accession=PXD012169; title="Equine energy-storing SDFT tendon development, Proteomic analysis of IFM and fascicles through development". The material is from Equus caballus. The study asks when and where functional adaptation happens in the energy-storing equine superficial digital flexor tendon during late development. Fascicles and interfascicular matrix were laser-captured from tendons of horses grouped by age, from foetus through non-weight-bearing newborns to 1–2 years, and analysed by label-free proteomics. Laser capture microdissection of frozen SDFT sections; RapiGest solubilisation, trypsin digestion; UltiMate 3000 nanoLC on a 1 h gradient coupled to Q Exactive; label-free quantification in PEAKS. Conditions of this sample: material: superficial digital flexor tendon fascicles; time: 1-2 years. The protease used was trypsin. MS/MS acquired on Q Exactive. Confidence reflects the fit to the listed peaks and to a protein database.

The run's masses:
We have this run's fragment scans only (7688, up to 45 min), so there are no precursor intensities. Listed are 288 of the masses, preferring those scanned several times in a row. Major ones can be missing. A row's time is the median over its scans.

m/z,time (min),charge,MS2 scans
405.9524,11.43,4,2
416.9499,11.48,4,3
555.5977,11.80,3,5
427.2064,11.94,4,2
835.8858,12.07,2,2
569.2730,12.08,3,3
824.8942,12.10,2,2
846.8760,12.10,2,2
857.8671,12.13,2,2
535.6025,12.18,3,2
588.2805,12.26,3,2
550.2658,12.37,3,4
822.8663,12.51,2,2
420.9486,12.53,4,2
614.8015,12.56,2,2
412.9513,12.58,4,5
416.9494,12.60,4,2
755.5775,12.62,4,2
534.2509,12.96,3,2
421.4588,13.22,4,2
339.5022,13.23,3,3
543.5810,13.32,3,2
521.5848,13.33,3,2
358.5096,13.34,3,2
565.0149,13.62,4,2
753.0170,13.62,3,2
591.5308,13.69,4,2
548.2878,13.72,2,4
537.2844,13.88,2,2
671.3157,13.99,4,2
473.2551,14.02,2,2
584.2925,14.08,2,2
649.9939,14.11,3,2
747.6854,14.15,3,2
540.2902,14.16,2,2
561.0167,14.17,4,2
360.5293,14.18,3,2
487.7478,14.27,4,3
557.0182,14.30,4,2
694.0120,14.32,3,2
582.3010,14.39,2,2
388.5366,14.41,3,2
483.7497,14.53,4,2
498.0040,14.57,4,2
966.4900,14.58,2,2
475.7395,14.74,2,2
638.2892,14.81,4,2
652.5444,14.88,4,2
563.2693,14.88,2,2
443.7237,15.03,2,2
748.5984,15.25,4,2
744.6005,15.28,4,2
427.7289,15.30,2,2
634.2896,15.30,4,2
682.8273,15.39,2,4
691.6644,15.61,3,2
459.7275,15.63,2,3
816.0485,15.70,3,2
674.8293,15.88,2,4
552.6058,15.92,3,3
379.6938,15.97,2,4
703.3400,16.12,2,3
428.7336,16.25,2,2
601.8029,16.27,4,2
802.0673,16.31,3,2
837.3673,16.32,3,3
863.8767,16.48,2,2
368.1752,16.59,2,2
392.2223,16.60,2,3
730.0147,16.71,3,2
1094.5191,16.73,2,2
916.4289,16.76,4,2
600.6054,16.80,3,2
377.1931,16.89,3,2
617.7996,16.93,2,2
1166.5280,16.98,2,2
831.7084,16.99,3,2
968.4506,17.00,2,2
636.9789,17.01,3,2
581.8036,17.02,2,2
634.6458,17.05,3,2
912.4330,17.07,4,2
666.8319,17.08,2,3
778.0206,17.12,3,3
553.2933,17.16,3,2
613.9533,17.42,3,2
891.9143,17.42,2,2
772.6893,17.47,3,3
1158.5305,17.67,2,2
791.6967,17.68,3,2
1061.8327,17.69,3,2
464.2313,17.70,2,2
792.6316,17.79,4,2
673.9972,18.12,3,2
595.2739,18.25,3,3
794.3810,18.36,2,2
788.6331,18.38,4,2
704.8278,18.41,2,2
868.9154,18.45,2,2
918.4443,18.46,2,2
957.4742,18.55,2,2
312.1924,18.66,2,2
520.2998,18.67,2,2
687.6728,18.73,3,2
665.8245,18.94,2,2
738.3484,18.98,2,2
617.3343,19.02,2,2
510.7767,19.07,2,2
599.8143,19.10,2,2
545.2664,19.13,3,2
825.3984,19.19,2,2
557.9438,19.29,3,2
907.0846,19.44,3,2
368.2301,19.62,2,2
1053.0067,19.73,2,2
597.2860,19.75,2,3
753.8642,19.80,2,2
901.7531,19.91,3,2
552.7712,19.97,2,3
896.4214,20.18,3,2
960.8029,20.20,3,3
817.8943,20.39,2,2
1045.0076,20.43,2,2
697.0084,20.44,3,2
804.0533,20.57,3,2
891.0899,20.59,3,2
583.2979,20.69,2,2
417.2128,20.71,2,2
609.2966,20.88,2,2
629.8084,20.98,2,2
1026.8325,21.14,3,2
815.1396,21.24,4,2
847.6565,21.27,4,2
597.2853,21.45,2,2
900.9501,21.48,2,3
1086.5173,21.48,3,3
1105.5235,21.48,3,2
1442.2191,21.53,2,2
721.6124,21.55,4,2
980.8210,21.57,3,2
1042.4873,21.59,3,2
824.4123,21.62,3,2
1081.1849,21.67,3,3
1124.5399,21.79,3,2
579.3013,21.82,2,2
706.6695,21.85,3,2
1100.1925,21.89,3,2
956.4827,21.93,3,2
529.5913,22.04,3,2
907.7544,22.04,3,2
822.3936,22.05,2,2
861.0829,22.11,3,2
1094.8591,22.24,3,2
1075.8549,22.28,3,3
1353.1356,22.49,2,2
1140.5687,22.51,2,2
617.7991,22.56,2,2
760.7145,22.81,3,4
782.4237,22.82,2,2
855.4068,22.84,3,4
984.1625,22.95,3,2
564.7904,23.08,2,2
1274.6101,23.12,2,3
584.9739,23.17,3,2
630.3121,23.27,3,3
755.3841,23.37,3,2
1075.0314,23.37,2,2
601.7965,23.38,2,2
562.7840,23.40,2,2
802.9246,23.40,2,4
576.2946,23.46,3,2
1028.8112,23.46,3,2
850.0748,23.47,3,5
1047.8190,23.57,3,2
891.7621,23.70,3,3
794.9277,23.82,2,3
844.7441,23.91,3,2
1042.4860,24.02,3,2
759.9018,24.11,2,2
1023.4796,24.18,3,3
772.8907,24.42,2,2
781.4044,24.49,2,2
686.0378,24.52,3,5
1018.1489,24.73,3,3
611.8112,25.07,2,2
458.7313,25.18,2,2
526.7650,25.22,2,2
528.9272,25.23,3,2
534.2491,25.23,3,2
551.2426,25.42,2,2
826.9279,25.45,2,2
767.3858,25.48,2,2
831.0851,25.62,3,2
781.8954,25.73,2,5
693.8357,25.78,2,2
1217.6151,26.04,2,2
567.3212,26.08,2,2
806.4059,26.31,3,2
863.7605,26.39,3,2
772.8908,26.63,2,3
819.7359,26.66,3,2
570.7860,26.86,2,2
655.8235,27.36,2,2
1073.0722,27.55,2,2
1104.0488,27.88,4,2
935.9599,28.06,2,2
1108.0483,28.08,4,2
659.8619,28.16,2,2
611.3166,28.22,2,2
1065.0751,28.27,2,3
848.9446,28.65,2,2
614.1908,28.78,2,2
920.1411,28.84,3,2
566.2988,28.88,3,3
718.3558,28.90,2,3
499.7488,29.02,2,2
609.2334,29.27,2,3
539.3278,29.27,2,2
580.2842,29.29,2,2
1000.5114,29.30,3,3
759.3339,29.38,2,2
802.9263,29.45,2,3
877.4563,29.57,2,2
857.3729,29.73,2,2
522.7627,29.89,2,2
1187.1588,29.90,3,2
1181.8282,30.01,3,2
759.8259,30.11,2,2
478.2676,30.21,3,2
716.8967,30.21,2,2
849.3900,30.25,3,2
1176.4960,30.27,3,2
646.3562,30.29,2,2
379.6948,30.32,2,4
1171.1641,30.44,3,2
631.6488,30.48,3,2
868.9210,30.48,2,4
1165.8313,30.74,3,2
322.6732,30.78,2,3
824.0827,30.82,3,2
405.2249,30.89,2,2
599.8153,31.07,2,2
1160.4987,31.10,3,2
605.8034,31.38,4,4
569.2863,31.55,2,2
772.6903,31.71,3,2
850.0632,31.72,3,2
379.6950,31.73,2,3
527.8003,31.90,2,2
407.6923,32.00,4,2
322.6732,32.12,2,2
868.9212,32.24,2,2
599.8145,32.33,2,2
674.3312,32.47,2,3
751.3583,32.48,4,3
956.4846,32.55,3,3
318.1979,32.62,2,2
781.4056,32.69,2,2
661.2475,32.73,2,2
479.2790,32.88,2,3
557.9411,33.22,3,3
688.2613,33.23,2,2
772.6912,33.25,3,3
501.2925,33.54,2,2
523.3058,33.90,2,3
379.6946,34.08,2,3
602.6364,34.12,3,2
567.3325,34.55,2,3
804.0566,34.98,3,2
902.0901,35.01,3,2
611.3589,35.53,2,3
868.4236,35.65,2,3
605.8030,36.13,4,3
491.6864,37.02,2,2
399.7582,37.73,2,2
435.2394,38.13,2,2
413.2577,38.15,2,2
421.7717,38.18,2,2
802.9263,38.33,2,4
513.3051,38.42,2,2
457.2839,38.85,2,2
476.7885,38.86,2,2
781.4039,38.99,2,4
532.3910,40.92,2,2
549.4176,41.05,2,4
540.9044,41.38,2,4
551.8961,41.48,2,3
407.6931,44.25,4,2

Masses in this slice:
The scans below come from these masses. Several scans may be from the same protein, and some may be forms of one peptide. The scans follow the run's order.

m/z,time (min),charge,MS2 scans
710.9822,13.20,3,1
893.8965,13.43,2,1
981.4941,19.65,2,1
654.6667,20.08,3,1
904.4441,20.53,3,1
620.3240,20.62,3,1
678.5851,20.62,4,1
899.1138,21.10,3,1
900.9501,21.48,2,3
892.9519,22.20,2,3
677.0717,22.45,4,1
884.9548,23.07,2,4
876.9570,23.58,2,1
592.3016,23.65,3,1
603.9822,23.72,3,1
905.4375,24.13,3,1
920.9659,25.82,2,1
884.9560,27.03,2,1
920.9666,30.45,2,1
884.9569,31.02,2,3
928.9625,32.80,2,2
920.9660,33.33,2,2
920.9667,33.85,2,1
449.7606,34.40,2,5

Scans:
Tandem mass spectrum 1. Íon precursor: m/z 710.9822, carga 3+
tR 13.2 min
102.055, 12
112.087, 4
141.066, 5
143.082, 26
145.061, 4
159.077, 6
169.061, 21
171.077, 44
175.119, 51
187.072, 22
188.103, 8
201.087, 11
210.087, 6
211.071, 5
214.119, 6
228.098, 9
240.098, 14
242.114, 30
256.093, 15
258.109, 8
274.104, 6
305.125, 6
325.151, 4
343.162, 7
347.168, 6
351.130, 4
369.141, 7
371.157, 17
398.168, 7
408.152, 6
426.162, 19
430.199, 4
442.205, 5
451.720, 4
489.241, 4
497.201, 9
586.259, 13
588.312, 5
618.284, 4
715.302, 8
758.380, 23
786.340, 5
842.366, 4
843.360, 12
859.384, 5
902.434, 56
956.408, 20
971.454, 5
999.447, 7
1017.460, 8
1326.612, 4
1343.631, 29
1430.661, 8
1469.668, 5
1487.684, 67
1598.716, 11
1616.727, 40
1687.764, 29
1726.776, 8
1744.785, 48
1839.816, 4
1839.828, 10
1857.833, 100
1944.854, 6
Fragment ions: {"175.119": "y1 +R", "347.168": "y3 +GD", "588.312": "y5 +P(ox)K", "758.380": "y7 +P(ox)G", "902.434": "y9 +GS", "451.720": "y9 2+", "1017.460": "y10 +D", "1343.631": "y13 +P(ox)GR", "1430.661": "y14 +S", "1487.684": "y15 +G", "1616.727": "y16 +E", "1687.764": "y17 +A", "1744.785": "y18 +G", "1857.833": "y19 +P(ox)", "1944.854": "y20 +S", "187.072": "b2 +EG", "274.104": "b3 +S", "999.447": "y10-H2O", "1326.612": "y13-NH3", "1469.668": "y15-H2O", "1598.716": "y16-H2O", "1726.776": "y18-H2O", "1839.816": "y19-H2O", "169.061": "b2-H2O", "256.093": "b3-H2O", "369.141": "b4-H2O", "426.162": "b5-H2O", "497.201": "b6-H2O", "102.055": "a1", "159.077": "a2", "143.082": "internal-P(ox)G-CO", "145.061": "internal-GS", "171.077": "internal-P(ox)G", "201.087": "internal-SP(ox)", "240.098": "internal-GSP(ox)-H2O", "242.114": "internal-P(ox)GA", "258.109": "internal-GSP(ox)", "371.157": "internal-P(ox)GAE", "442.205": "internal-P(ox)GRD", "586.259": "internal-P(ox)GRDGS", "112.087": "imm(R-NH3)"}
Suggested sequence: EGSP(ox)GAEGSP(ox)GRDGSP(ox)GP(ox)KGDR
How sure: moderate, 75%
Not ruled out: none close

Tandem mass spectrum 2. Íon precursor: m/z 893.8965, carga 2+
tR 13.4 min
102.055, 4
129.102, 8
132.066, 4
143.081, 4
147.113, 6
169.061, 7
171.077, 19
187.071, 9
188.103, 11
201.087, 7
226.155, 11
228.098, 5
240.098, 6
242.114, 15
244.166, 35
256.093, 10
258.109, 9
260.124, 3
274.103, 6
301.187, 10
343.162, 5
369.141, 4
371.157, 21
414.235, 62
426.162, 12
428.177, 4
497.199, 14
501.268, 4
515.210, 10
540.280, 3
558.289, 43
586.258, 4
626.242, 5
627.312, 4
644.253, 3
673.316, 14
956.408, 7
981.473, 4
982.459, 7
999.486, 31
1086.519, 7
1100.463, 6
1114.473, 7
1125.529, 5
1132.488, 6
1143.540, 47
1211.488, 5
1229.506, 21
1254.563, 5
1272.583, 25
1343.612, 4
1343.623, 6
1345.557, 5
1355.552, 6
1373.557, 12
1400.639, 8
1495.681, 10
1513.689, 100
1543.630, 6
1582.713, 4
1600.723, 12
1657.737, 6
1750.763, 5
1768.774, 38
Fragment ions: {"147.113": "y1 +K", "244.166": "y2 +P", "301.187": "y3 +G", "414.235": "y4 +P(ox)", "501.268": "y5 +S", "558.289": "y6 +G", "673.316": "y7 +D", "999.486": "y10 +P(ox)GR", "1086.519": "y11 +S", "1143.540": "y12 +G", "1272.583": "y13 +E", "1343.623": "y14 +A", "1400.639": "y15 +G", "1513.689": "y16 +P(ox)", "1600.723": "y17 +S", "1657.737": "y18 +G", "187.071": "b2 +EG", "274.103": "b3 +S", "515.210": "b6 +P(ox)GA", "644.253": "b7 +E", "1114.473": "b12", "1229.506": "b13 +D", "1373.557": "b15 +GS", "1543.630": "b17 +P(ox)G", "129.102": "y1-H2O", "226.155": "y2-H2O", "540.280": "y6-H2O", "981.473": "y10-H2O", "982.459": "y10-NH3", "1125.529": "y12-H2O", "1254.563": "y13-H2O", "1495.681": "y16-H2O", "1582.713": "y17-H2O", "169.061": "b2-H2O", "256.093": "b3-H2O", "369.141": "b4-H2O", "426.162": "b5-H2O", "497.199": "b6-H2O", "626.242": "b7-H2O", "1211.488": "b13-H2O", "1355.552": "b15-H2O", "102.055": "a1", "1345.557": "a15", "143.081": "internal-P(ox)G-CO", "171.077": "internal-P(ox)G", "201.087": "internal-SP(ox)", "240.098": "internal-GSP(ox)-H2O", "242.114": "internal-P(ox)GA", "258.109": "internal-GSP(ox)", "371.157": "internal-P(ox)GAE", "428.177": "internal-P(ox)GAEG", "586.258": "internal-P(ox)GRDGS"}
Suggested sequence: EGSP(ox)GAEGSP(ox)GRDGSP(ox)GPK
How sure: moderate, 75%
Not ruled out: none close

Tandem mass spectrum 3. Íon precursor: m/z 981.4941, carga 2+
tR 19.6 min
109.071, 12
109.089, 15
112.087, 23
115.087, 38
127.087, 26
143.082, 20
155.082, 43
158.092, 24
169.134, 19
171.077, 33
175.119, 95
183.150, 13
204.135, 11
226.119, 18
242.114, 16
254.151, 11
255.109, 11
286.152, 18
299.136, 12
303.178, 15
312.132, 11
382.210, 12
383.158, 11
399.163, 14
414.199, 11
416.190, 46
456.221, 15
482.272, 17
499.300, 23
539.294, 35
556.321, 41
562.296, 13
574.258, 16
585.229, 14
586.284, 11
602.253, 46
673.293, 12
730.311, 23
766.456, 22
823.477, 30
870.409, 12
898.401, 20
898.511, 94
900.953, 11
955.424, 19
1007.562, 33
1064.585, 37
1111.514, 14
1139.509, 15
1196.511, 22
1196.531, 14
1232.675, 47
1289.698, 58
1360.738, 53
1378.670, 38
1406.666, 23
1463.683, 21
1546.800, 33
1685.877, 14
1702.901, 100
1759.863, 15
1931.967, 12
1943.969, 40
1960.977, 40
Fragment ions: {"175.119": "y1 +R", "303.178": "y3 +GA", "499.300": "y5 +PV", "556.321": "y6 +G", "766.456": "y8 +PI", "823.477": "y9 +G", "1007.562": "y11 +P(ox)A", "1064.585": "y12 +G", "1232.675": "y14 +PA", "1289.698": "y15 +G", "1360.738": "y16 +A", "1546.800": "y18 +GE", "1702.901": "y19 +R", "416.190": "b4", "602.253": "b6 +GE", "673.293": "b7 +A", "730.311": "b8 +G", "898.401": "b10 +PA", "955.424": "b11 +G", "1139.509": "b13 +P(ox)A", "1196.531": "b14 +G", "1406.666": "b16 +PI", "1463.683": "b17 +G", "158.092": "y1-NH3", "286.152": "y3-NH3", "482.272": "y5-NH3", "539.294": "y6-NH3", "1685.877": "y19-NH3", "900.953": "y20-NH3 2+", "399.163": "b4-NH3", "585.229": "b6-NH3", "574.258": "a6", "870.409": "a10", "1111.514": "a13", "1378.670": "a16", "127.087": "internal-GP-CO", "143.082": "internal-GP(ox)-CO", "155.082": "internal-GP", "171.077": "internal-GP(ox)", "226.119": "internal-AGP", "242.114": "internal-AGP(ox)", "254.151": "internal-GPV", "299.136": "internal-GP(ox)AG", "112.087": "imm(R-NH3)"}
Suggested sequence: SGDRGEAGPAGP(ox)AGPIGPVGAR
How sure: moderate, 75%
Not ruled out: none close

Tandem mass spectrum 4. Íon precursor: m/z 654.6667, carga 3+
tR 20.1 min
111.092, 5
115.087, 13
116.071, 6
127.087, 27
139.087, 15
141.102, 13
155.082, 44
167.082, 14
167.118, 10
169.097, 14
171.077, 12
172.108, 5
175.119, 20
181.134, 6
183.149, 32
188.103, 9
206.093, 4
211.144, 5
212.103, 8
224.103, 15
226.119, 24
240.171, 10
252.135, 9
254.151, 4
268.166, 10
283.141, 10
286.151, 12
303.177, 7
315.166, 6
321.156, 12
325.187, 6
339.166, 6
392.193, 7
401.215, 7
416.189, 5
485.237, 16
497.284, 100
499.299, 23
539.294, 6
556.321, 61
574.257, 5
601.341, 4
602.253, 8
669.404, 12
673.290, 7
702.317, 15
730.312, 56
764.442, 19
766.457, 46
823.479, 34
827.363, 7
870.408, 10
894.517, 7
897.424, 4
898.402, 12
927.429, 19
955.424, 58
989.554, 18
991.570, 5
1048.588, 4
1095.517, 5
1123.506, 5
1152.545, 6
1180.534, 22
Fragment ions: {"175.119": "y1 +R", "303.177": "y3 +GA", "499.299": "y5 +PV", "556.321": "y6 +G", "669.404": "y7 +I", "766.457": "y8 +P", "823.479": "y9 +G", "894.517": "y10 +A", "416.189": "b4", "602.253": "b6 +GE", "673.290": "b7 +A", "730.312": "b8 +G", "827.363": "b9 +P", "898.402": "b10 +A", "955.424": "b11 +G", "286.151": "y3-NH3", "539.294": "y6-NH3", "574.257": "a6", "702.317": "a8", "870.408": "a10", "927.429": "a11", "226.119": "internal-AGP", "254.151": "internal-GPV", "268.166": "internal-GPI", "283.141": "internal-GPAG", "325.187": "internal-GPIG", "339.166": "internal-PAGP(ox)"}
Suggested sequence: SGDRGEAGPAGP(ox)AGPIGPVGAR
How sure: moderate, 75%
Not ruled out: none close

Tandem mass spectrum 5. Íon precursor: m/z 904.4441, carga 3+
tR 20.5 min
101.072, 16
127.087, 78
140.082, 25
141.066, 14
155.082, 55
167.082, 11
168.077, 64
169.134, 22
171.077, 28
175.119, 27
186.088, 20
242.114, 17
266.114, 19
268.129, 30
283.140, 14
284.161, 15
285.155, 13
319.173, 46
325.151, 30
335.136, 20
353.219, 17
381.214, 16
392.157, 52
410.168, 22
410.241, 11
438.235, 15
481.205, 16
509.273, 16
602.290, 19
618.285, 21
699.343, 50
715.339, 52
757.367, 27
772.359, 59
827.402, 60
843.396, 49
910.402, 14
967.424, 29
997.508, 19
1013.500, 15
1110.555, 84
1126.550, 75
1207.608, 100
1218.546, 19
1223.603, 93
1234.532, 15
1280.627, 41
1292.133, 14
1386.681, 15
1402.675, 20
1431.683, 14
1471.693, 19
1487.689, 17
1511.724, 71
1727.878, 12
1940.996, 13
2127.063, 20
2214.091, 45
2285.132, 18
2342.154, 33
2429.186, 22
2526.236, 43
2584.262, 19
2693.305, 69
Fragment ions: none
Suggested sequence: not identified

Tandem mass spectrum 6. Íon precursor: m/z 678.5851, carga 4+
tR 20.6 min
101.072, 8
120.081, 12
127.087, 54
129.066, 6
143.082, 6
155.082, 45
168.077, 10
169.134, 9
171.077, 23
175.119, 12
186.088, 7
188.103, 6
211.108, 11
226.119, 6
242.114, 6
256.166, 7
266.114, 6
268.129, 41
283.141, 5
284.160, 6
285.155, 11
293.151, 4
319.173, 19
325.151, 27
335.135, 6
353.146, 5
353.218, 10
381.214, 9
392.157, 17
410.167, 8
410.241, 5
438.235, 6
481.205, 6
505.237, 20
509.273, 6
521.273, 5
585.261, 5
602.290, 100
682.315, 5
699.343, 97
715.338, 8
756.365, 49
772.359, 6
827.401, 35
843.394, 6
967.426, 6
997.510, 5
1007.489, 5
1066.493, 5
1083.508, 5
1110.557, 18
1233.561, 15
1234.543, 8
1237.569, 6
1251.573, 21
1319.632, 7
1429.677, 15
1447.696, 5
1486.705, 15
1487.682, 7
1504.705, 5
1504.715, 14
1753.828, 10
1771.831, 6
Fragment ions: {"175.119": "y1 +R", "319.173": "y3 +SG", "505.237": "y5 +GE", "602.290": "y6 +P", "699.343": "y7 +P", "756.365": "y8 +G", "827.401": "y9 +A", "997.510": "y11 +GL", "1110.557": "y12 +P(ox)", "186.088": "b2 +QG", "283.141": "b3 +P", "585.261": "b7", "1251.573": "b14", "1447.696": "b16 +PV", "1504.715": "b17 +G", "1771.831": "b20 +PP(ox)G", "682.315": "y7-NH3", "168.077": "b2-H2O", "266.114": "b3-NH3", "353.146": "b4-NH3", "410.167": "b5-NH3", "481.205": "b6-NH3", "967.426": "b11-NH3", "1233.561": "b14-H2O", "1234.543": "b14-NH3", "1429.677": "b16-H2O", "1486.705": "b17-H2O", "1487.682": "b17-NH3", "1753.828": "b20-H2O", "101.072": "a1", "127.087": "internal-GP-CO", "129.066": "internal-GA", "143.082": "internal-P(ox)G-CO", "155.082": "internal-GP", "171.077": "internal-P(ox)G", "211.108": "internal-PP(ox)", "226.119": "internal-AGP", "242.114": "internal-GPS", "268.129": "internal-GPP(ox)", "284.160": "internal-P(ox)GL", "325.151": "internal-GPP(ox)G", "381.214": "internal-PP(ox)GL", "509.273": "internal-PP(ox)GLAG", "521.273": "internal-PP(ox)GPVG"}
Suggested sequence: QGPSGASGERGPP(ox)GPVGPP(ox)GLAGPPGESGR
How sure: moderate, 70%
Not ruled out: none close

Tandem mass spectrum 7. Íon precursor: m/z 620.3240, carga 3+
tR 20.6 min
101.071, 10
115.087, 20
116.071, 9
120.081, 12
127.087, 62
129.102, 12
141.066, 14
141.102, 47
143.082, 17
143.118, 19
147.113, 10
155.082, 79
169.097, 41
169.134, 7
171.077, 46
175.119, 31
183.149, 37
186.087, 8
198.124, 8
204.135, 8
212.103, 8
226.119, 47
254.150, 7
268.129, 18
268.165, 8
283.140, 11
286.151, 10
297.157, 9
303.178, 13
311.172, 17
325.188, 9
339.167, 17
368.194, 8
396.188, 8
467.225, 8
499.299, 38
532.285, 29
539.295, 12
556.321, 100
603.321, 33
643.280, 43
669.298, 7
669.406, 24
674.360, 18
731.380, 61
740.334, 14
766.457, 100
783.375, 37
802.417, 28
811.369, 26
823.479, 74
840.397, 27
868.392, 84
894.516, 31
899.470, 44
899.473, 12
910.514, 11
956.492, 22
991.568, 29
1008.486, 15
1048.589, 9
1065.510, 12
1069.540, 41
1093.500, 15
Fragment ions: {"175.119": "y1 +R", "303.178": "y3 +GA", "499.299": "y5 +PV", "556.321": "y6 +G", "669.406": "y7 +I", "766.457": "y8 +P", "823.479": "y9 +G", "894.516": "y10 +A", "991.568": "y11 +P", "1048.589": "y12 +G", "643.280": "b7", "740.334": "b8 +P", "811.369": "b9 +A", "868.392": "b10 +G", "1093.500": "b13 +PAG", "286.151": "y3-NH3", "539.295": "y6-NH3", "783.375": "a9", "840.397": "a10", "1065.510": "a13", "226.119": "internal-AGP", "254.150": "internal-GPV", "268.165": "internal-GPI", "283.140": "internal-GPAG", "297.157": "internal-AGPA", "311.172": "internal-GPVG", "325.188": "internal-GPIG"}
Suggested sequence: GDRGEAGPAGPAGPIGPVGAR
How sure: very high, 99%
Not ruled out: none close

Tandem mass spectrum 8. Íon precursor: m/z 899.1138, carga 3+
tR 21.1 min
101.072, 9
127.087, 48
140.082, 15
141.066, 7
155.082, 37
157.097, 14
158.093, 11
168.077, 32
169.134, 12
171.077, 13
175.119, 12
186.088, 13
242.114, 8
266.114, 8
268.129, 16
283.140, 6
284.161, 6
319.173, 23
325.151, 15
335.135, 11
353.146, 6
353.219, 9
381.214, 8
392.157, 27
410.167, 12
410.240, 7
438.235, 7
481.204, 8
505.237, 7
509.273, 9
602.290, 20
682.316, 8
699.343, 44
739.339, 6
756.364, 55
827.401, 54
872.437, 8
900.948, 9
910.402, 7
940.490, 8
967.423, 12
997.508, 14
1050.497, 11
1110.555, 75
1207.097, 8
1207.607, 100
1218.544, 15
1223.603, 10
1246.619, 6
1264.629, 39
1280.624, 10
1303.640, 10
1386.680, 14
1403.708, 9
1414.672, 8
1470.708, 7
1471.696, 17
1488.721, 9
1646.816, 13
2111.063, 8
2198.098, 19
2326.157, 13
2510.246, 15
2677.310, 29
Fragment ions: {"175.119": "y1 +R", "319.173": "y3 +SG", "505.237": "y5 +GE", "602.290": "y6 +P", "699.343": "y7 +P", "756.364": "y8 +G", "827.401": "y9 +A", "940.490": "y10 +L", "997.508": "y11 +G", "1110.555": "y12 +P(ox)", "1207.607": "y13 +P", "1264.629": "y14 +G", "2111.063": "y23", "2198.098": "y24 +S", "2326.157": "y26 +GA", "1207.097": "y27 2+ +S", "2510.246": "y28 +P", "186.088": "b2 +QG", "283.140": "b3 +P", "1488.721": "b17", "682.316": "y7-NH3", "739.339": "y8-NH3", "1246.619": "y14-H2O", "168.077": "b2-H2O", "266.114": "b3-NH3", "353.146": "b4-NH3", "410.167": "b5-NH3", "481.204": "b6-NH3", "910.402": "b10-NH3", "967.423": "b11-NH3", "1218.544": "b14-NH3", "1414.672": "b16-NH3", "1470.708": "b17-H2O", "1471.696": "b17-NH3", "1223.603": "b28-H2O 2+", "101.072": "a1", "158.093": "a2", "127.087": "internal-GP-CO", "155.082": "internal-GP", "157.097": "internal-VG", "171.077": "internal-P(ox)G", "242.114": "internal-GPS", "268.129": "internal-GPP(ox)", "284.161": "internal-P(ox)GL", "325.151": "internal-GPP(ox)G", "381.214": "internal-PP(ox)GL", "509.273": "internal-PP(ox)GLAG"}
Suggested sequence: QGPSGASGERGPPGPVGPP(ox)GLAGPPGESGR
How sure: high, 90%
Not ruled out: none close

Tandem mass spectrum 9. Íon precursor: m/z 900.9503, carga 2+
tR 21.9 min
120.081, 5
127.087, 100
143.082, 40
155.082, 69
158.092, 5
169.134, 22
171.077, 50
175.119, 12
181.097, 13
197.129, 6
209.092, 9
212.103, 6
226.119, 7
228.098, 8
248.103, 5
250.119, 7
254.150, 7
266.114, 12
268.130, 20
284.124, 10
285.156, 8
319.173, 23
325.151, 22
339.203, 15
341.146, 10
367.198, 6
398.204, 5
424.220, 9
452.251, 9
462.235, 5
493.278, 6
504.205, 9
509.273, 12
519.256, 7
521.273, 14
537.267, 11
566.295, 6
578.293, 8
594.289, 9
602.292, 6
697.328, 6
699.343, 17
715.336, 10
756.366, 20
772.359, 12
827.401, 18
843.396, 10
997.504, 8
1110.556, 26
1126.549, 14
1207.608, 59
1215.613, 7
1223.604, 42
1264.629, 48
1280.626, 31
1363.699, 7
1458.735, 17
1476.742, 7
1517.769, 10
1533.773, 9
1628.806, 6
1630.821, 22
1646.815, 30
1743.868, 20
Relative to scan 8, the neutral mass is about 894.43 Da lighter. The peaks in common include that scan's y6, y7, y8, y9, y11, y12, y13 and y14. Moved by the same mass: scan 8's b17 to 594.289 (b7 here).
Fragment ions: {"175.119": "y1 +R", "319.173": "y3 +SG", "602.292": "y6 +PGE", "699.343": "y7 +P", "756.366": "y8 +G", "827.401": "y9 +A", "997.504": "y11 +GL", "1110.556": "y12 +P(ox)", "1207.608": "y13 +P", "1264.629": "y14 +G", "1363.699": "y15 +V", "1476.742": "y16 +P(ox)", "1533.773": "y17 +G", "1646.815": "y18 +P(ox)", "1743.868": "y19 +P", "155.082": "b2 +GP", "268.130": "b3 +P(ox)", "325.151": "b4 +G", "537.267": "b6 +P(ox)V", "594.289": "b7 +G", "158.092": "y1-NH3", "462.235": "y10-NH3 2+", "1458.735": "y16-H2O", "1628.806": "y18-H2O", "250.119": "b3-H2O", "519.256": "b6-H2O", "843.396": "b10-H2O", "127.087": "a2", "509.273": "a6", "566.295": "a7", "143.082": "internal-P(ox)G-CO", "171.077": "internal-P(ox)G", "226.119": "internal-AGP", "254.150": "internal-VGP", "284.124": "internal-P(ox)GP(ox)", "339.203": "internal-LAGP", "367.198": "internal-P(ox)VGP", "452.251": "internal-PP(ox)GLA"}
Suggested sequence: GPP(ox)GP(ox)VGPP(ox)GLAGPPGESGR
How sure: moderate, 70%
Not ruled out: none close

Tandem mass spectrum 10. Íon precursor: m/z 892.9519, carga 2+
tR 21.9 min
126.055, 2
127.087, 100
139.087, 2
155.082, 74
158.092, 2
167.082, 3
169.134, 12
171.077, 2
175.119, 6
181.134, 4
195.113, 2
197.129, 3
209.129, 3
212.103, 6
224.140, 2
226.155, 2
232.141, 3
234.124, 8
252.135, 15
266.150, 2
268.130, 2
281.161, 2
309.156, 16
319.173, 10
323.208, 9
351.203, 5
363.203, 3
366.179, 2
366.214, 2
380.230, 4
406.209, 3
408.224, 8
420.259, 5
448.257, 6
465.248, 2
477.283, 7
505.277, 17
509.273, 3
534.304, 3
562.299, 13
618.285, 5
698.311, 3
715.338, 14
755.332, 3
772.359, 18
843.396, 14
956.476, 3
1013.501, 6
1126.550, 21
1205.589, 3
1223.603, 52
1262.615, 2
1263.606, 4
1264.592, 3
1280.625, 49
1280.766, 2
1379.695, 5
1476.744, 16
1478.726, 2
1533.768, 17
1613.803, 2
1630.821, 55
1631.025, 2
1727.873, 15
Fragment ions: {"175.119": "y1 +R", "232.141": "y2 +G", "319.173": "y3 +S", "618.285": "y6 +P(ox)GE", "715.338": "y7 +P", "772.359": "y8 +G", "843.396": "y9 +A", "956.476": "y10 +L", "1013.501": "y11 +G", "1126.550": "y12 +P(ox)", "1223.603": "y13 +P", "1280.625": "y14 +G", "1379.695": "y15 +V", "1476.744": "y16 +P", "1533.768": "y17 +G", "1630.821": "y18 +P", "1727.873": "y19 +P", "155.082": "b2 +GP", "252.135": "b3 +P", "309.156": "b4 +G", "406.209": "b5 +P", "505.277": "b6 +V", "562.299": "b7 +G", "158.092": "y1-NH3", "698.311": "y7-NH3", "755.332": "y8-NH3", "1205.589": "y13-H2O", "1262.615": "y14-H2O", "1263.606": "y14-NH3", "1613.803": "y18-NH3", "234.124": "b3-H2O", "127.087": "a2", "224.140": "a3", "281.161": "a4", "477.283": "a6", "534.304": "a7", "169.134": "internal-PV-CO", "171.077": "internal-P(ox)G", "195.113": "internal-PP", "197.129": "internal-PV", "268.130": "internal-GPP(ox)", "351.203": "internal-PGPV", "408.224": "internal-PGPVG", "448.257": "internal-PPGPV", "509.273": "internal-PP(ox)GLAG"}
Suggested sequence: GPPGPVGPP(ox)GLAGPP(ox)GESGR
How sure: moderate, 75%
Not ruled out: none close

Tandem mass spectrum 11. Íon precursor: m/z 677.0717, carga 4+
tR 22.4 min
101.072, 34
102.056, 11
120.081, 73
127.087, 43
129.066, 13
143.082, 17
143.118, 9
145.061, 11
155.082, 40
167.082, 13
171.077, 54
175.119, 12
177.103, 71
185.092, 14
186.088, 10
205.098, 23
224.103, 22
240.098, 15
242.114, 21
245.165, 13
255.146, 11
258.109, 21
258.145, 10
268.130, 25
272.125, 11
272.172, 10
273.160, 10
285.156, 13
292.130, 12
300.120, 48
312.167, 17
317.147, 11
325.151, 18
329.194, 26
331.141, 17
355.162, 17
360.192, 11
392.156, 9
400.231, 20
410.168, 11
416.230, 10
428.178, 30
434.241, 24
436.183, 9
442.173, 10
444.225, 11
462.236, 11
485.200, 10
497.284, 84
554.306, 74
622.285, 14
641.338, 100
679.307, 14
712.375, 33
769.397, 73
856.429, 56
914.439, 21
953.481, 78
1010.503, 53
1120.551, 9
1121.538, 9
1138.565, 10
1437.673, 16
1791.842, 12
Fragment ions: {"175.119": "y1 +R", "272.172": "y2 +P", "329.194": "y3 +G", "400.231": "y4 +A", "497.284": "y5 +P", "554.306": "y6 +G", "641.338": "y7 +S", "712.375": "y8 +A", "769.397": "y9 +G", "856.429": "y10 +S", "953.481": "y11 +P", "1010.503": "y12 +G", "1138.565": "y13 +Q", "1437.673": "y16 +P(ox)GE", "1791.842": "y20", "205.098": "b2 +GF", "292.130": "b3 +S", "462.236": "b5 +GL", "914.439": "b10", "255.146": "y2-NH3", "312.167": "y3-NH3", "1120.551": "y13-H2O", "1121.538": "y13-NH3", "331.141": "b4-H2O", "444.225": "b5-H2O", "177.103": "a2", "434.241": "a5", "127.087": "internal-GP-CO", "129.066": "internal-GA", "143.082": "internal-P(ox)G-CO", "145.061": "internal-SG", "155.082": "internal-GP", "167.082": "internal-PS-H2O", "171.077": "internal-P(ox)G", "185.092": "internal-PS", "186.088": "internal-QG", "224.103": "internal-GPS-H2O", "240.098": "internal-EQ-H2O", "242.114": "internal-GPS", "258.109": "internal-EQ", "258.145": "internal-SGL", "268.130": "internal-GPP(ox)", "300.120": "internal-P(ox)GE", "325.151": "internal-GPP(ox)G", "355.162": "internal-PP(ox)GS", "428.178": "internal-P(ox)GEQ", "485.200": "internal-P(ox)GEQG", "101.072": "imm(Q)", "102.056": "imm(E)", "120.081": "imm(F)"}
Suggested sequence: GFSGLQGPP(ox)GPP(ox)GSP(ox)GEQGPSGASGPAGPR
How sure: moderate, 65%
Not ruled out: none close

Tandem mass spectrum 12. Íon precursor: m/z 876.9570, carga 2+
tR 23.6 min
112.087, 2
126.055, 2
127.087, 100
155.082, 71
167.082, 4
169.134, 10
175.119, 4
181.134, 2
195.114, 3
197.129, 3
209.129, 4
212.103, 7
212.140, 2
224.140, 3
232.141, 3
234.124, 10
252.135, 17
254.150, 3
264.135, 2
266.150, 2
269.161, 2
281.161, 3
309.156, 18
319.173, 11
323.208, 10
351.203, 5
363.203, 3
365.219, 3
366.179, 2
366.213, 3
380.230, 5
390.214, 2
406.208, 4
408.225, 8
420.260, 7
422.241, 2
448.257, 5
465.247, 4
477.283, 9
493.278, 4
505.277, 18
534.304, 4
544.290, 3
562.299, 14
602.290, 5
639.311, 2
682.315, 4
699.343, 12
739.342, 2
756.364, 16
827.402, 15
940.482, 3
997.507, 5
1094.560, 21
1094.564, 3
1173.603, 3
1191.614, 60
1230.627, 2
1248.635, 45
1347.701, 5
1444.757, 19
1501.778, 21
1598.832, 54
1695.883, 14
Compared with scan 8, the neutral mass is about 942.42 Da lighter. Recurring here: that scan's y1, y3, y6, y7, y8, y9, y10 and y11.
Fragment ions: {"175.119": "y1 +R", "232.141": "y2 +G", "319.173": "y3 +S", "602.290": "y6 +PGE", "699.343": "y7 +P", "756.364": "y8 +G", "827.402": "y9 +A", "940.482": "y10 +L", "997.507": "y11 +G", "1094.560": "y12 +P", "1191.614": "y13 +P", "1248.635": "y14 +G", "1347.701": "y15 +V", "1444.757": "y16 +P", "1501.778": "y17 +G", "1598.832": "y18 +P", "1695.883": "y19 +P", "155.082": "b2 +GP", "252.135": "b3 +P", "309.156": "b4 +G", "406.208": "b5 +P", "505.277": "b6 +V", "562.299": "b7 +G", "682.315": "y7-NH3", "739.342": "y8-NH3", "1173.603": "y13-H2O", "1230.627": "y14-H2O", "234.124": "b3-H2O", "544.290": "b7-H2O", "127.087": "a2", "224.140": "a3", "281.161": "a4", "477.283": "a6", "534.304": "a7", "169.134": "internal-PV-CO", "195.114": "internal-PP", "197.129": "internal-PV", "254.150": "internal-GPV", "351.203": "internal-PGPV", "365.219": "internal-PPGL", "408.225": "internal-PGPVG", "448.257": "internal-PPGPV", "493.278": "internal-PPGLAG", "112.087": "imm(R-NH3)"}
Suggested sequence: GPPGPVGPPGLAGPPGESGR
How sure: very high, 99%
Not ruled out: none close

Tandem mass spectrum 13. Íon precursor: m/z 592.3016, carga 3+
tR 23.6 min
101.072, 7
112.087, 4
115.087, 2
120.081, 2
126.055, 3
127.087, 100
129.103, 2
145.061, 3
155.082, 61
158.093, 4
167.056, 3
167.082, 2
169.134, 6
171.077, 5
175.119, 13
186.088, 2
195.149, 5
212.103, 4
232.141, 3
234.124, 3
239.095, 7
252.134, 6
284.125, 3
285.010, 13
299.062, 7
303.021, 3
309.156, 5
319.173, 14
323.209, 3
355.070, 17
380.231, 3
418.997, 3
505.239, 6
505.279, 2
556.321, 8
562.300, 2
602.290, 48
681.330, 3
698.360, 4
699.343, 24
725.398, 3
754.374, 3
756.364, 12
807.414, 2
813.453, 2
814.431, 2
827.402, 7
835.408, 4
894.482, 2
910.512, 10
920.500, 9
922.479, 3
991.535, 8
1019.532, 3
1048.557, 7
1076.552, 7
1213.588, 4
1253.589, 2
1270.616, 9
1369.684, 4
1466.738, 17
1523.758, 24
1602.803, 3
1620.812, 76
Fragment ions: none
Suggested sequence: no confident match

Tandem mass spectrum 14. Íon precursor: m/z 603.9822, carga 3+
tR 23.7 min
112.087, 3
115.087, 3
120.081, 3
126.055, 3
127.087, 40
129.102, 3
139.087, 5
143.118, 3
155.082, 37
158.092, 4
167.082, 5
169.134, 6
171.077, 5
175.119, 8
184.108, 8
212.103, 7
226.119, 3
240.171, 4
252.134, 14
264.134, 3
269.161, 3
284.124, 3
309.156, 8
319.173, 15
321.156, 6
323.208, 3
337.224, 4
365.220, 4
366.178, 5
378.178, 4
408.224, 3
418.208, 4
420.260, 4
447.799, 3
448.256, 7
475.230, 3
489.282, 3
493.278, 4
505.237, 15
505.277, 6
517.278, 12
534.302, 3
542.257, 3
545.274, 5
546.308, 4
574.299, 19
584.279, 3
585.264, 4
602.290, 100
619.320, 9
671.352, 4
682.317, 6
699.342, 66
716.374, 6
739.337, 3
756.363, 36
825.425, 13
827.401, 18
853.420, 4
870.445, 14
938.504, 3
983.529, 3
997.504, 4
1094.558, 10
Compared with scan 12, this peptide measures about 57.03 Da heavier. The peaks in common include that scan's y1, y3, y6, y7, y8, y9, y11 and y12. Shifted by that mass: that scan's b2 to 212.103, b3 to 309.156, b4 to 366.178, b7 to 619.320.
Fragment ions: {"175.119": "y1 +R", "319.173": "y3 +SG", "505.237": "y5 +GE", "602.290": "y6 +P", "699.342": "y7 +P", "756.363": "y8 +G", "827.401": "y9 +A", "997.504": "y11 +GL", "1094.558": "y12 +P", "212.103": "b2 +(cam)-GP", "309.156": "b3 +P", "366.178": "b4 +G", "619.320": "b7 +PVG", "716.374": "b8 +P", "870.445": "b10 +PG", "983.529": "b11 +L", "158.092": "y1-NH3", "584.279": "y6-H2O", "585.264": "y6-NH3", "682.317": "y7-NH3", "739.337": "y8-NH3", "184.108": "a2", "127.087": "internal-PG-CO", "155.082": "internal-PG", "226.119": "internal-AGP", "252.134": "internal-PPG", "284.124": "internal-PGE", "365.220": "internal-PPGL", "408.224": "internal-PGPVG", "448.256": "internal-PPGPV", "493.278": "internal-PPGLAG", "505.277": "internal-PPGPVG", "112.087": "imm(R-NH3)"}
Suggested sequence: (cam)-GPPGPVGPPGLAGPPGESGR
How sure: moderate, 70%
Not ruled out: none close

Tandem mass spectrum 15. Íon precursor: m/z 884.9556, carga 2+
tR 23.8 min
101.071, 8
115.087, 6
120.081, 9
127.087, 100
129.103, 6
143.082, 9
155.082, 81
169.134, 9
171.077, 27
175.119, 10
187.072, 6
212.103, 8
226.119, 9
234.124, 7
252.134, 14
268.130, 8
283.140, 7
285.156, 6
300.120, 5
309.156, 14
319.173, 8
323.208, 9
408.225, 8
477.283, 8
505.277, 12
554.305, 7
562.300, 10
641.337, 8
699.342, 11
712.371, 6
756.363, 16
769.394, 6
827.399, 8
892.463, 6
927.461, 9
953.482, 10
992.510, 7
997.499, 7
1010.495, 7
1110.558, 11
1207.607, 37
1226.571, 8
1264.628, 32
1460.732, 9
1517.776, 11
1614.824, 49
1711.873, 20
Against scan 12, the neutral mass is about 16.00 Da heavier. Recurring here: scan 12's b6, b7, y1, y3, y7, y8, y9 and y11. Shifted by that mass: scan 12's y12 to 1110.558, y13 to 1207.607, y14 to 1264.628, y17 to 1517.776, y18 to 1614.824.
Fragment ions: {"175.119": "y1 +R", "319.173": "y3 +SG", "699.342": "y7", "756.363": "y8 +G", "827.399": "y9 +A", "997.499": "y11 +GL", "1110.558": "y12 +P(ox)", "1207.607": "y13 +P", "1264.628": "y14 +G", "1517.776": "y17 +GPV", "1614.824": "y18 +P", "1711.873": "y19 +P", "155.082": "b2 +GP", "252.134": "b3 +P", "309.156": "b4 +G", "505.277": "b6 +PV", "562.300": "b7 +G", "234.124": "b3-H2O", "641.337": "b8-H2O", "127.087": "a2", "477.283": "a6", "143.082": "internal-P(ox)G-CO", "171.077": "internal-P(ox)G", "187.072": "internal-GE", "226.119": "internal-AGP", "268.130": "internal-GPP(ox)", "408.225": "internal-PGPVG"}
Suggested sequence: GPPGPVGPP(ox)GLAGPPGESGR
How sure: high, 90%
Not ruled out: none close

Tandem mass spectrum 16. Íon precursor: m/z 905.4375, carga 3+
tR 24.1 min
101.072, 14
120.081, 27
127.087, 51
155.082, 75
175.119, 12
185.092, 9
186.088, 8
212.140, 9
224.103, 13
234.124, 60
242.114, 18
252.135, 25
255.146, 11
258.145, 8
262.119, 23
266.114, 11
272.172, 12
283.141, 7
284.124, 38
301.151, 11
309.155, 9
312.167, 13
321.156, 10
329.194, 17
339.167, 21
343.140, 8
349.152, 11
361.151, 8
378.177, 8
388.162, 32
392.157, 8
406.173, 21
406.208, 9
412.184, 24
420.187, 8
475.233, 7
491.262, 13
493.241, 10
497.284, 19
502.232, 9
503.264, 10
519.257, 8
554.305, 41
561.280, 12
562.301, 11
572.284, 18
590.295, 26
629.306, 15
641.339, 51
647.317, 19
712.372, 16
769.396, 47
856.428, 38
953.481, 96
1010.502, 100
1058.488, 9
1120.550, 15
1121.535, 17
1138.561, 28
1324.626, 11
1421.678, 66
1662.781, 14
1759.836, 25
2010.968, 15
Fragment ions: {"175.119": "y1 +R", "272.172": "y2 +P", "329.194": "y3 +G", "497.284": "y5 +PA", "554.305": "y6 +G", "641.339": "y7 +S", "712.372": "y8 +A", "769.396": "y9 +G", "856.428": "y10 +S", "953.481": "y11 +P", "1010.502": "y12 +G", "1138.561": "y13 +Q", "1324.626": "y15 +GE", "1421.678": "y16 +P", "1662.781": "y19 +PGS", "1759.836": "y20 +P", "2010.968": "y23 +PPG", "262.119": "b2 +(cam)-GF", "349.152": "b3 +S", "406.173": "b4 +G", "519.257": "b5 +L", "647.317": "b6 +Q", "255.146": "y2-NH3", "312.167": "y3-NH3", "1120.550": "y13-H2O", "1121.535": "y13-NH3", "388.162": "b4-H2O", "629.306": "b6-H2O", "234.124": "a2", "321.156": "a3", "378.177": "a4", "491.262": "a5", "127.087": "internal-GP-CO", "155.082": "internal-GP", "185.092": "internal-SP", "186.088": "internal-QG", "224.103": "internal-PGS-H2O", "242.114": "internal-PGS", "252.135": "internal-GPP", "258.145": "internal-SGL", "266.114": "internal-PGE-H2O", "283.141": "internal-QGP", "284.124": "internal-PGE", "309.155": "internal-GPPG", "339.167": "internal-PPGS", "406.208": "internal-PGPPG", "412.184": "internal-PGEQ", "493.241": "internal-PGPPGS", "503.264": "internal-PPGPPG", "101.072": "imm(Q)", "120.081": "imm(F)"}
Suggested sequence: (cam)-GFSGLQGPPGPPGSPGEQGPSGASGPAGPR
How sure: moderate, 70%
Not ruled out: none close

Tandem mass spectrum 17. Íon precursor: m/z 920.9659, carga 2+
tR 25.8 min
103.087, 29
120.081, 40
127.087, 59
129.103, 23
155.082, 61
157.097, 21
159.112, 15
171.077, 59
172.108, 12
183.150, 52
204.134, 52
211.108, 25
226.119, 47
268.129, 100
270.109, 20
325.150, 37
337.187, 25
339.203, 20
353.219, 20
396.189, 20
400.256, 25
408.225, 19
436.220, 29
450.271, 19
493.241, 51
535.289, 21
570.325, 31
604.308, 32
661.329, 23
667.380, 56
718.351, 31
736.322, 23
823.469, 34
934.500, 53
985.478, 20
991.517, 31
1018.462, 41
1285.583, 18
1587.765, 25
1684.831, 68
Fragment ions: {"204.134": "y2 +GK", "400.256": "y4 +PV", "570.325": "y6 +P(ox)G", "667.380": "y7 +P", "934.500": "y10 +PP(ox)G", "991.517": "y11 +G", "1587.765": "y18", "1684.831": "y19 +P", "157.097": "b2 +VG", "129.103": "a2", "226.119": "internal-AGP", "268.129": "internal-GPP(ox)", "325.150": "internal-GPP(ox)G"}
Suggested sequence: VGPP(ox)GPSGNAGPP(ox)GPP(ox)GPVGK
How sure: very low, 20%
Not ruled out: VGPPGP(ox)SGNAGPP(ox)GPP(ox)GPVGK, very low, 20%

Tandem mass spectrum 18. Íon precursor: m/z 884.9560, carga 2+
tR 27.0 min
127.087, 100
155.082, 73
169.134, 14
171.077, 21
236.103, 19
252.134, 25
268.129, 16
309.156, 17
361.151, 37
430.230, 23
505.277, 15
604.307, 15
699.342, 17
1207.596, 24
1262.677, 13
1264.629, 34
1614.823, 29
Fragment ions: {"699.342": "y7", "1207.596": "y13", "604.307": "y13 2+", "1264.629": "y14 +G", "1614.823": "y18", "155.082": "b2 +GP", "252.134": "b3 +P", "309.156": "b4 +G", "505.277": "b6 +PV", "127.087": "a2", "171.077": "internal-P(ox)G", "268.129": "internal-GPP(ox)"}
Suggested sequence: GPPGPVGPP(ox)GLAGPPGESGR
How sure: very low, 35%
Not ruled out: none close

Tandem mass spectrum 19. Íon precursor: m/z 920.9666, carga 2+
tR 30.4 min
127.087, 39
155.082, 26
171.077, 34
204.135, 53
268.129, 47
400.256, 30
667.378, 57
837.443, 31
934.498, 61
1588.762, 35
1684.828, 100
Fragment ions: {"204.135": "y2 +GK", "400.256": "y4 +PV", "667.378": "y7 +PP(ox)G", "837.443": "y9 +P(ox)G", "934.498": "y10 +P", "1684.828": "y19", "127.087": "internal-GP-CO", "155.082": "internal-GP", "171.077": "internal-P(ox)G", "268.129": "internal-GPP(ox)"}
Suggested sequence: VGPP(ox)GPSGNAGPP(ox)GPP(ox)GPVGK
How sure: very low, 30%
Not ruled out: none close

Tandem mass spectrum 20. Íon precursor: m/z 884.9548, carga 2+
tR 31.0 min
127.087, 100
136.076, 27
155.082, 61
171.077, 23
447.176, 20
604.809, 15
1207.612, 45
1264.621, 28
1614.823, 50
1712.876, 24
Fragment ions: {"1207.612": "y13", "1264.621": "y14 +G", "1614.823": "y18", "155.082": "b2 +GP", "127.087": "a2", "171.077": "internal-P(ox)G"}
Suggested sequence: GPPGPVGPP(ox)GLAGPPGESGR
How sure: very low, 20%
Not ruled out: GPPGPVGPPGLAGPP(ox)GESGR, very low, 20%

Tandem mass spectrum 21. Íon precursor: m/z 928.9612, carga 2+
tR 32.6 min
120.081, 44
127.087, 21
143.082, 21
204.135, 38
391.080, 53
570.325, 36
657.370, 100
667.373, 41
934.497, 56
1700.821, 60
Fragment ions: {"204.135": "y2 +GK", "570.325": "y6", "667.373": "y7 +P", "934.497": "y10 +PP(ox)G", "1700.821": "y19"}
Suggested sequence: VGP(ox)P(ox)GPSGNAGPP(ox)GPP(ox)GPVGK
How sure: very low, 15%
Not ruled out: VGPP(ox)GP(ox)SGNAGPP(ox)GPP(ox)GPVGK, very low, 15%

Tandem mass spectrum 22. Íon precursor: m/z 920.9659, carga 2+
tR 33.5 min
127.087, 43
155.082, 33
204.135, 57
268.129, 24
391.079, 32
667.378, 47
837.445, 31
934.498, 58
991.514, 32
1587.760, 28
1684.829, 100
Fragment ions: {"204.135": "y2 +GK", "667.378": "y7", "837.445": "y9 +P(ox)G", "934.498": "y10 +P", "991.514": "y11 +G", "1587.760": "y18", "1684.829": "y19 +P", "127.087": "internal-GP-CO", "155.082": "internal-GP", "268.129": "internal-GPP(ox)"}
Suggested sequence: VGPP(ox)GPSGNAGPP(ox)GPP(ox)GPVGK
How sure: very low, 30%
Not ruled out: none close

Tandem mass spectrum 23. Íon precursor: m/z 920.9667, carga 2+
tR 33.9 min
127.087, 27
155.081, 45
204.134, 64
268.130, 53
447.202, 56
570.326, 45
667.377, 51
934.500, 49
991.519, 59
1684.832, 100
Fragment ions: {"204.134": "y2 +GK", "570.326": "y6", "667.377": "y7 +P", "934.500": "y10 +PP(ox)G", "991.519": "y11 +G", "1684.832": "y19", "127.087": "internal-GP-CO", "155.081": "internal-GP", "268.130": "internal-GPP(ox)"}
Suggested sequence: VGPP(ox)GPSGNAGPP(ox)GPP(ox)GPVGK
How sure: very low, 30%
Not ruled out: none close

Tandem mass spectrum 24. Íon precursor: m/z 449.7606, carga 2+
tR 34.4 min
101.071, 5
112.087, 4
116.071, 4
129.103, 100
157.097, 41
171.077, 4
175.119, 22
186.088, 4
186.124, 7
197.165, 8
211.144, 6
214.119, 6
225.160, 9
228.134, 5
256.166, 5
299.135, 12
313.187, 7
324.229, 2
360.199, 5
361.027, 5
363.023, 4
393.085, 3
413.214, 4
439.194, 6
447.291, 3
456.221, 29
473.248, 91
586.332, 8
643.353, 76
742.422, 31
Fragment ions: {"175.119": "y1 +R", "360.199": "y3 +GQ", "473.248": "y4 +P(ox)", "586.332": "y5 +L", "643.353": "y6 +G", "742.422": "y7 +V", "157.097": "b2 +GV", "256.166": "b3 +V", "313.187": "b4 +G", "456.221": "y4-NH3", "129.103": "a2", "171.077": "internal-P(ox)G", "186.088": "internal-GQ", "299.135": "internal-P(ox)GQ", "101.071": "imm(Q)", "112.087": "imm(R-NH3)"}
Suggested sequence: GVVGLP(ox)GQR
How sure: high, 90%
Not ruled out: none close

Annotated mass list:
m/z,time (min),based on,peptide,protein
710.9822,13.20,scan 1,EGSP(ox)GAEGSP(ox)GRDGSP(ox)GP(ox)KGDR (uncertain),"COL1A1, if the peptide is right"
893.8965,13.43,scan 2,EGSP(ox)GAEGSP(ox)GRDGSP(ox)GPK (uncertain),"COL1A1, if the peptide is right"
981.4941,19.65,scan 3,SGDRGEAGPAGP(ox)AGPIGPVGAR (uncertain),"COL1A1, if the peptide is right"
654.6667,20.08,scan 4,SGDRGEAGPAGP(ox)AGPIGPVGAR (uncertain),"COL1A1, if the peptide is right"
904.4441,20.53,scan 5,not assigned,-
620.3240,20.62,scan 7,GDRGEAGPAGPAGPIGPVGAR,COL1A1
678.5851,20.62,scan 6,QGPSGASGERGPP(ox)GPVGPP(ox)GLAGPPGESGR (uncertain),"COL1A1, if the peptide is right"
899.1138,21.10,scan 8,QGPSGASGERGPPGPVGPP(ox)GLAGPPGESGR,COL1A1
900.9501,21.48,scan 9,GPP(ox)GP(ox)VGPP(ox)GLAGPPGESGR (uncertain),"COL1A1, if the peptide is right"
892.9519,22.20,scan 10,GPPGPVGPP(ox)GLAGPP(ox)GESGR (uncertain),"COL1A1, if the peptide is right"
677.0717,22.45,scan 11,GFSGLQGPP(ox)GPP(ox)GSP(ox)GEQGPSGASGPAGPR (uncertain),"COL1A1, if the peptide is right"
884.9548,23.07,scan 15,GPPGPVGPP(ox)GLAGPPGESGR,COL1A1
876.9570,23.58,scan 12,GPPGPVGPPGLAGPPGESGR,COL1A1
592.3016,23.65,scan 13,not assigned,-
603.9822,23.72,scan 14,(cam)-GPPGPVGPPGLAGPPGESGR (uncertain),"COL1A1, if the peptide is right"
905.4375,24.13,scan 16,(cam)-GFSGLQGPPGPPGSPGEQGPSGASGPAGPR (uncertain),"COL1A1, if the peptide is right"
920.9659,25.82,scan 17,VGPP(ox)GPSGNAGPP(ox)GPP(ox)GPVGK (only a guess),"COL1A1, if the peptide is right"
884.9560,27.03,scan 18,GPPGPVGPP(ox)GLAGPPGESGR (only a guess),"COL1A1, if the peptide is right"
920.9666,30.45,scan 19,VGPP(ox)GPSGNAGPP(ox)GPP(ox)GPVGK (only a guess),"COL1A1, if the peptide is right"
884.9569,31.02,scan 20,GPPGPVGPP(ox)GLAGPPGESGR (only a guess),"COL1A1, if the peptide is right"
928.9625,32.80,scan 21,VGP(ox)P(ox)GPSGNAGPP(ox)GPP(ox)GPVGK (only a guess),"COL1A1, if the peptide is right"
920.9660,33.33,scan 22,VGPP(ox)GPSGNAGPP(ox)GPP(ox)GPVGK (only a guess),"COL1A1, if the peptide is right"
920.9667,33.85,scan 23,VGPP(ox)GPSGNAGPP(ox)GPP(ox)GPVGK (only a guess),"COL1A1, if the peptide is right"
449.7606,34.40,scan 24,GVVGLP(ox)GQR,COL1A1

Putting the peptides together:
- Scans 7, 8, 12, 15 and 24: 4 peptides of Collagen type I alpha 1 chain (COL1A1, A0A9L0RB71). These scans cover residues 950-958, 976-1005 and 1055-1075 of its 1455 residues. Scans 1, 2, 3, 4, 6, 9, 10, 11, 14, 16, 17, 18, 19, 20, 21, 22 and 23 may belong here too.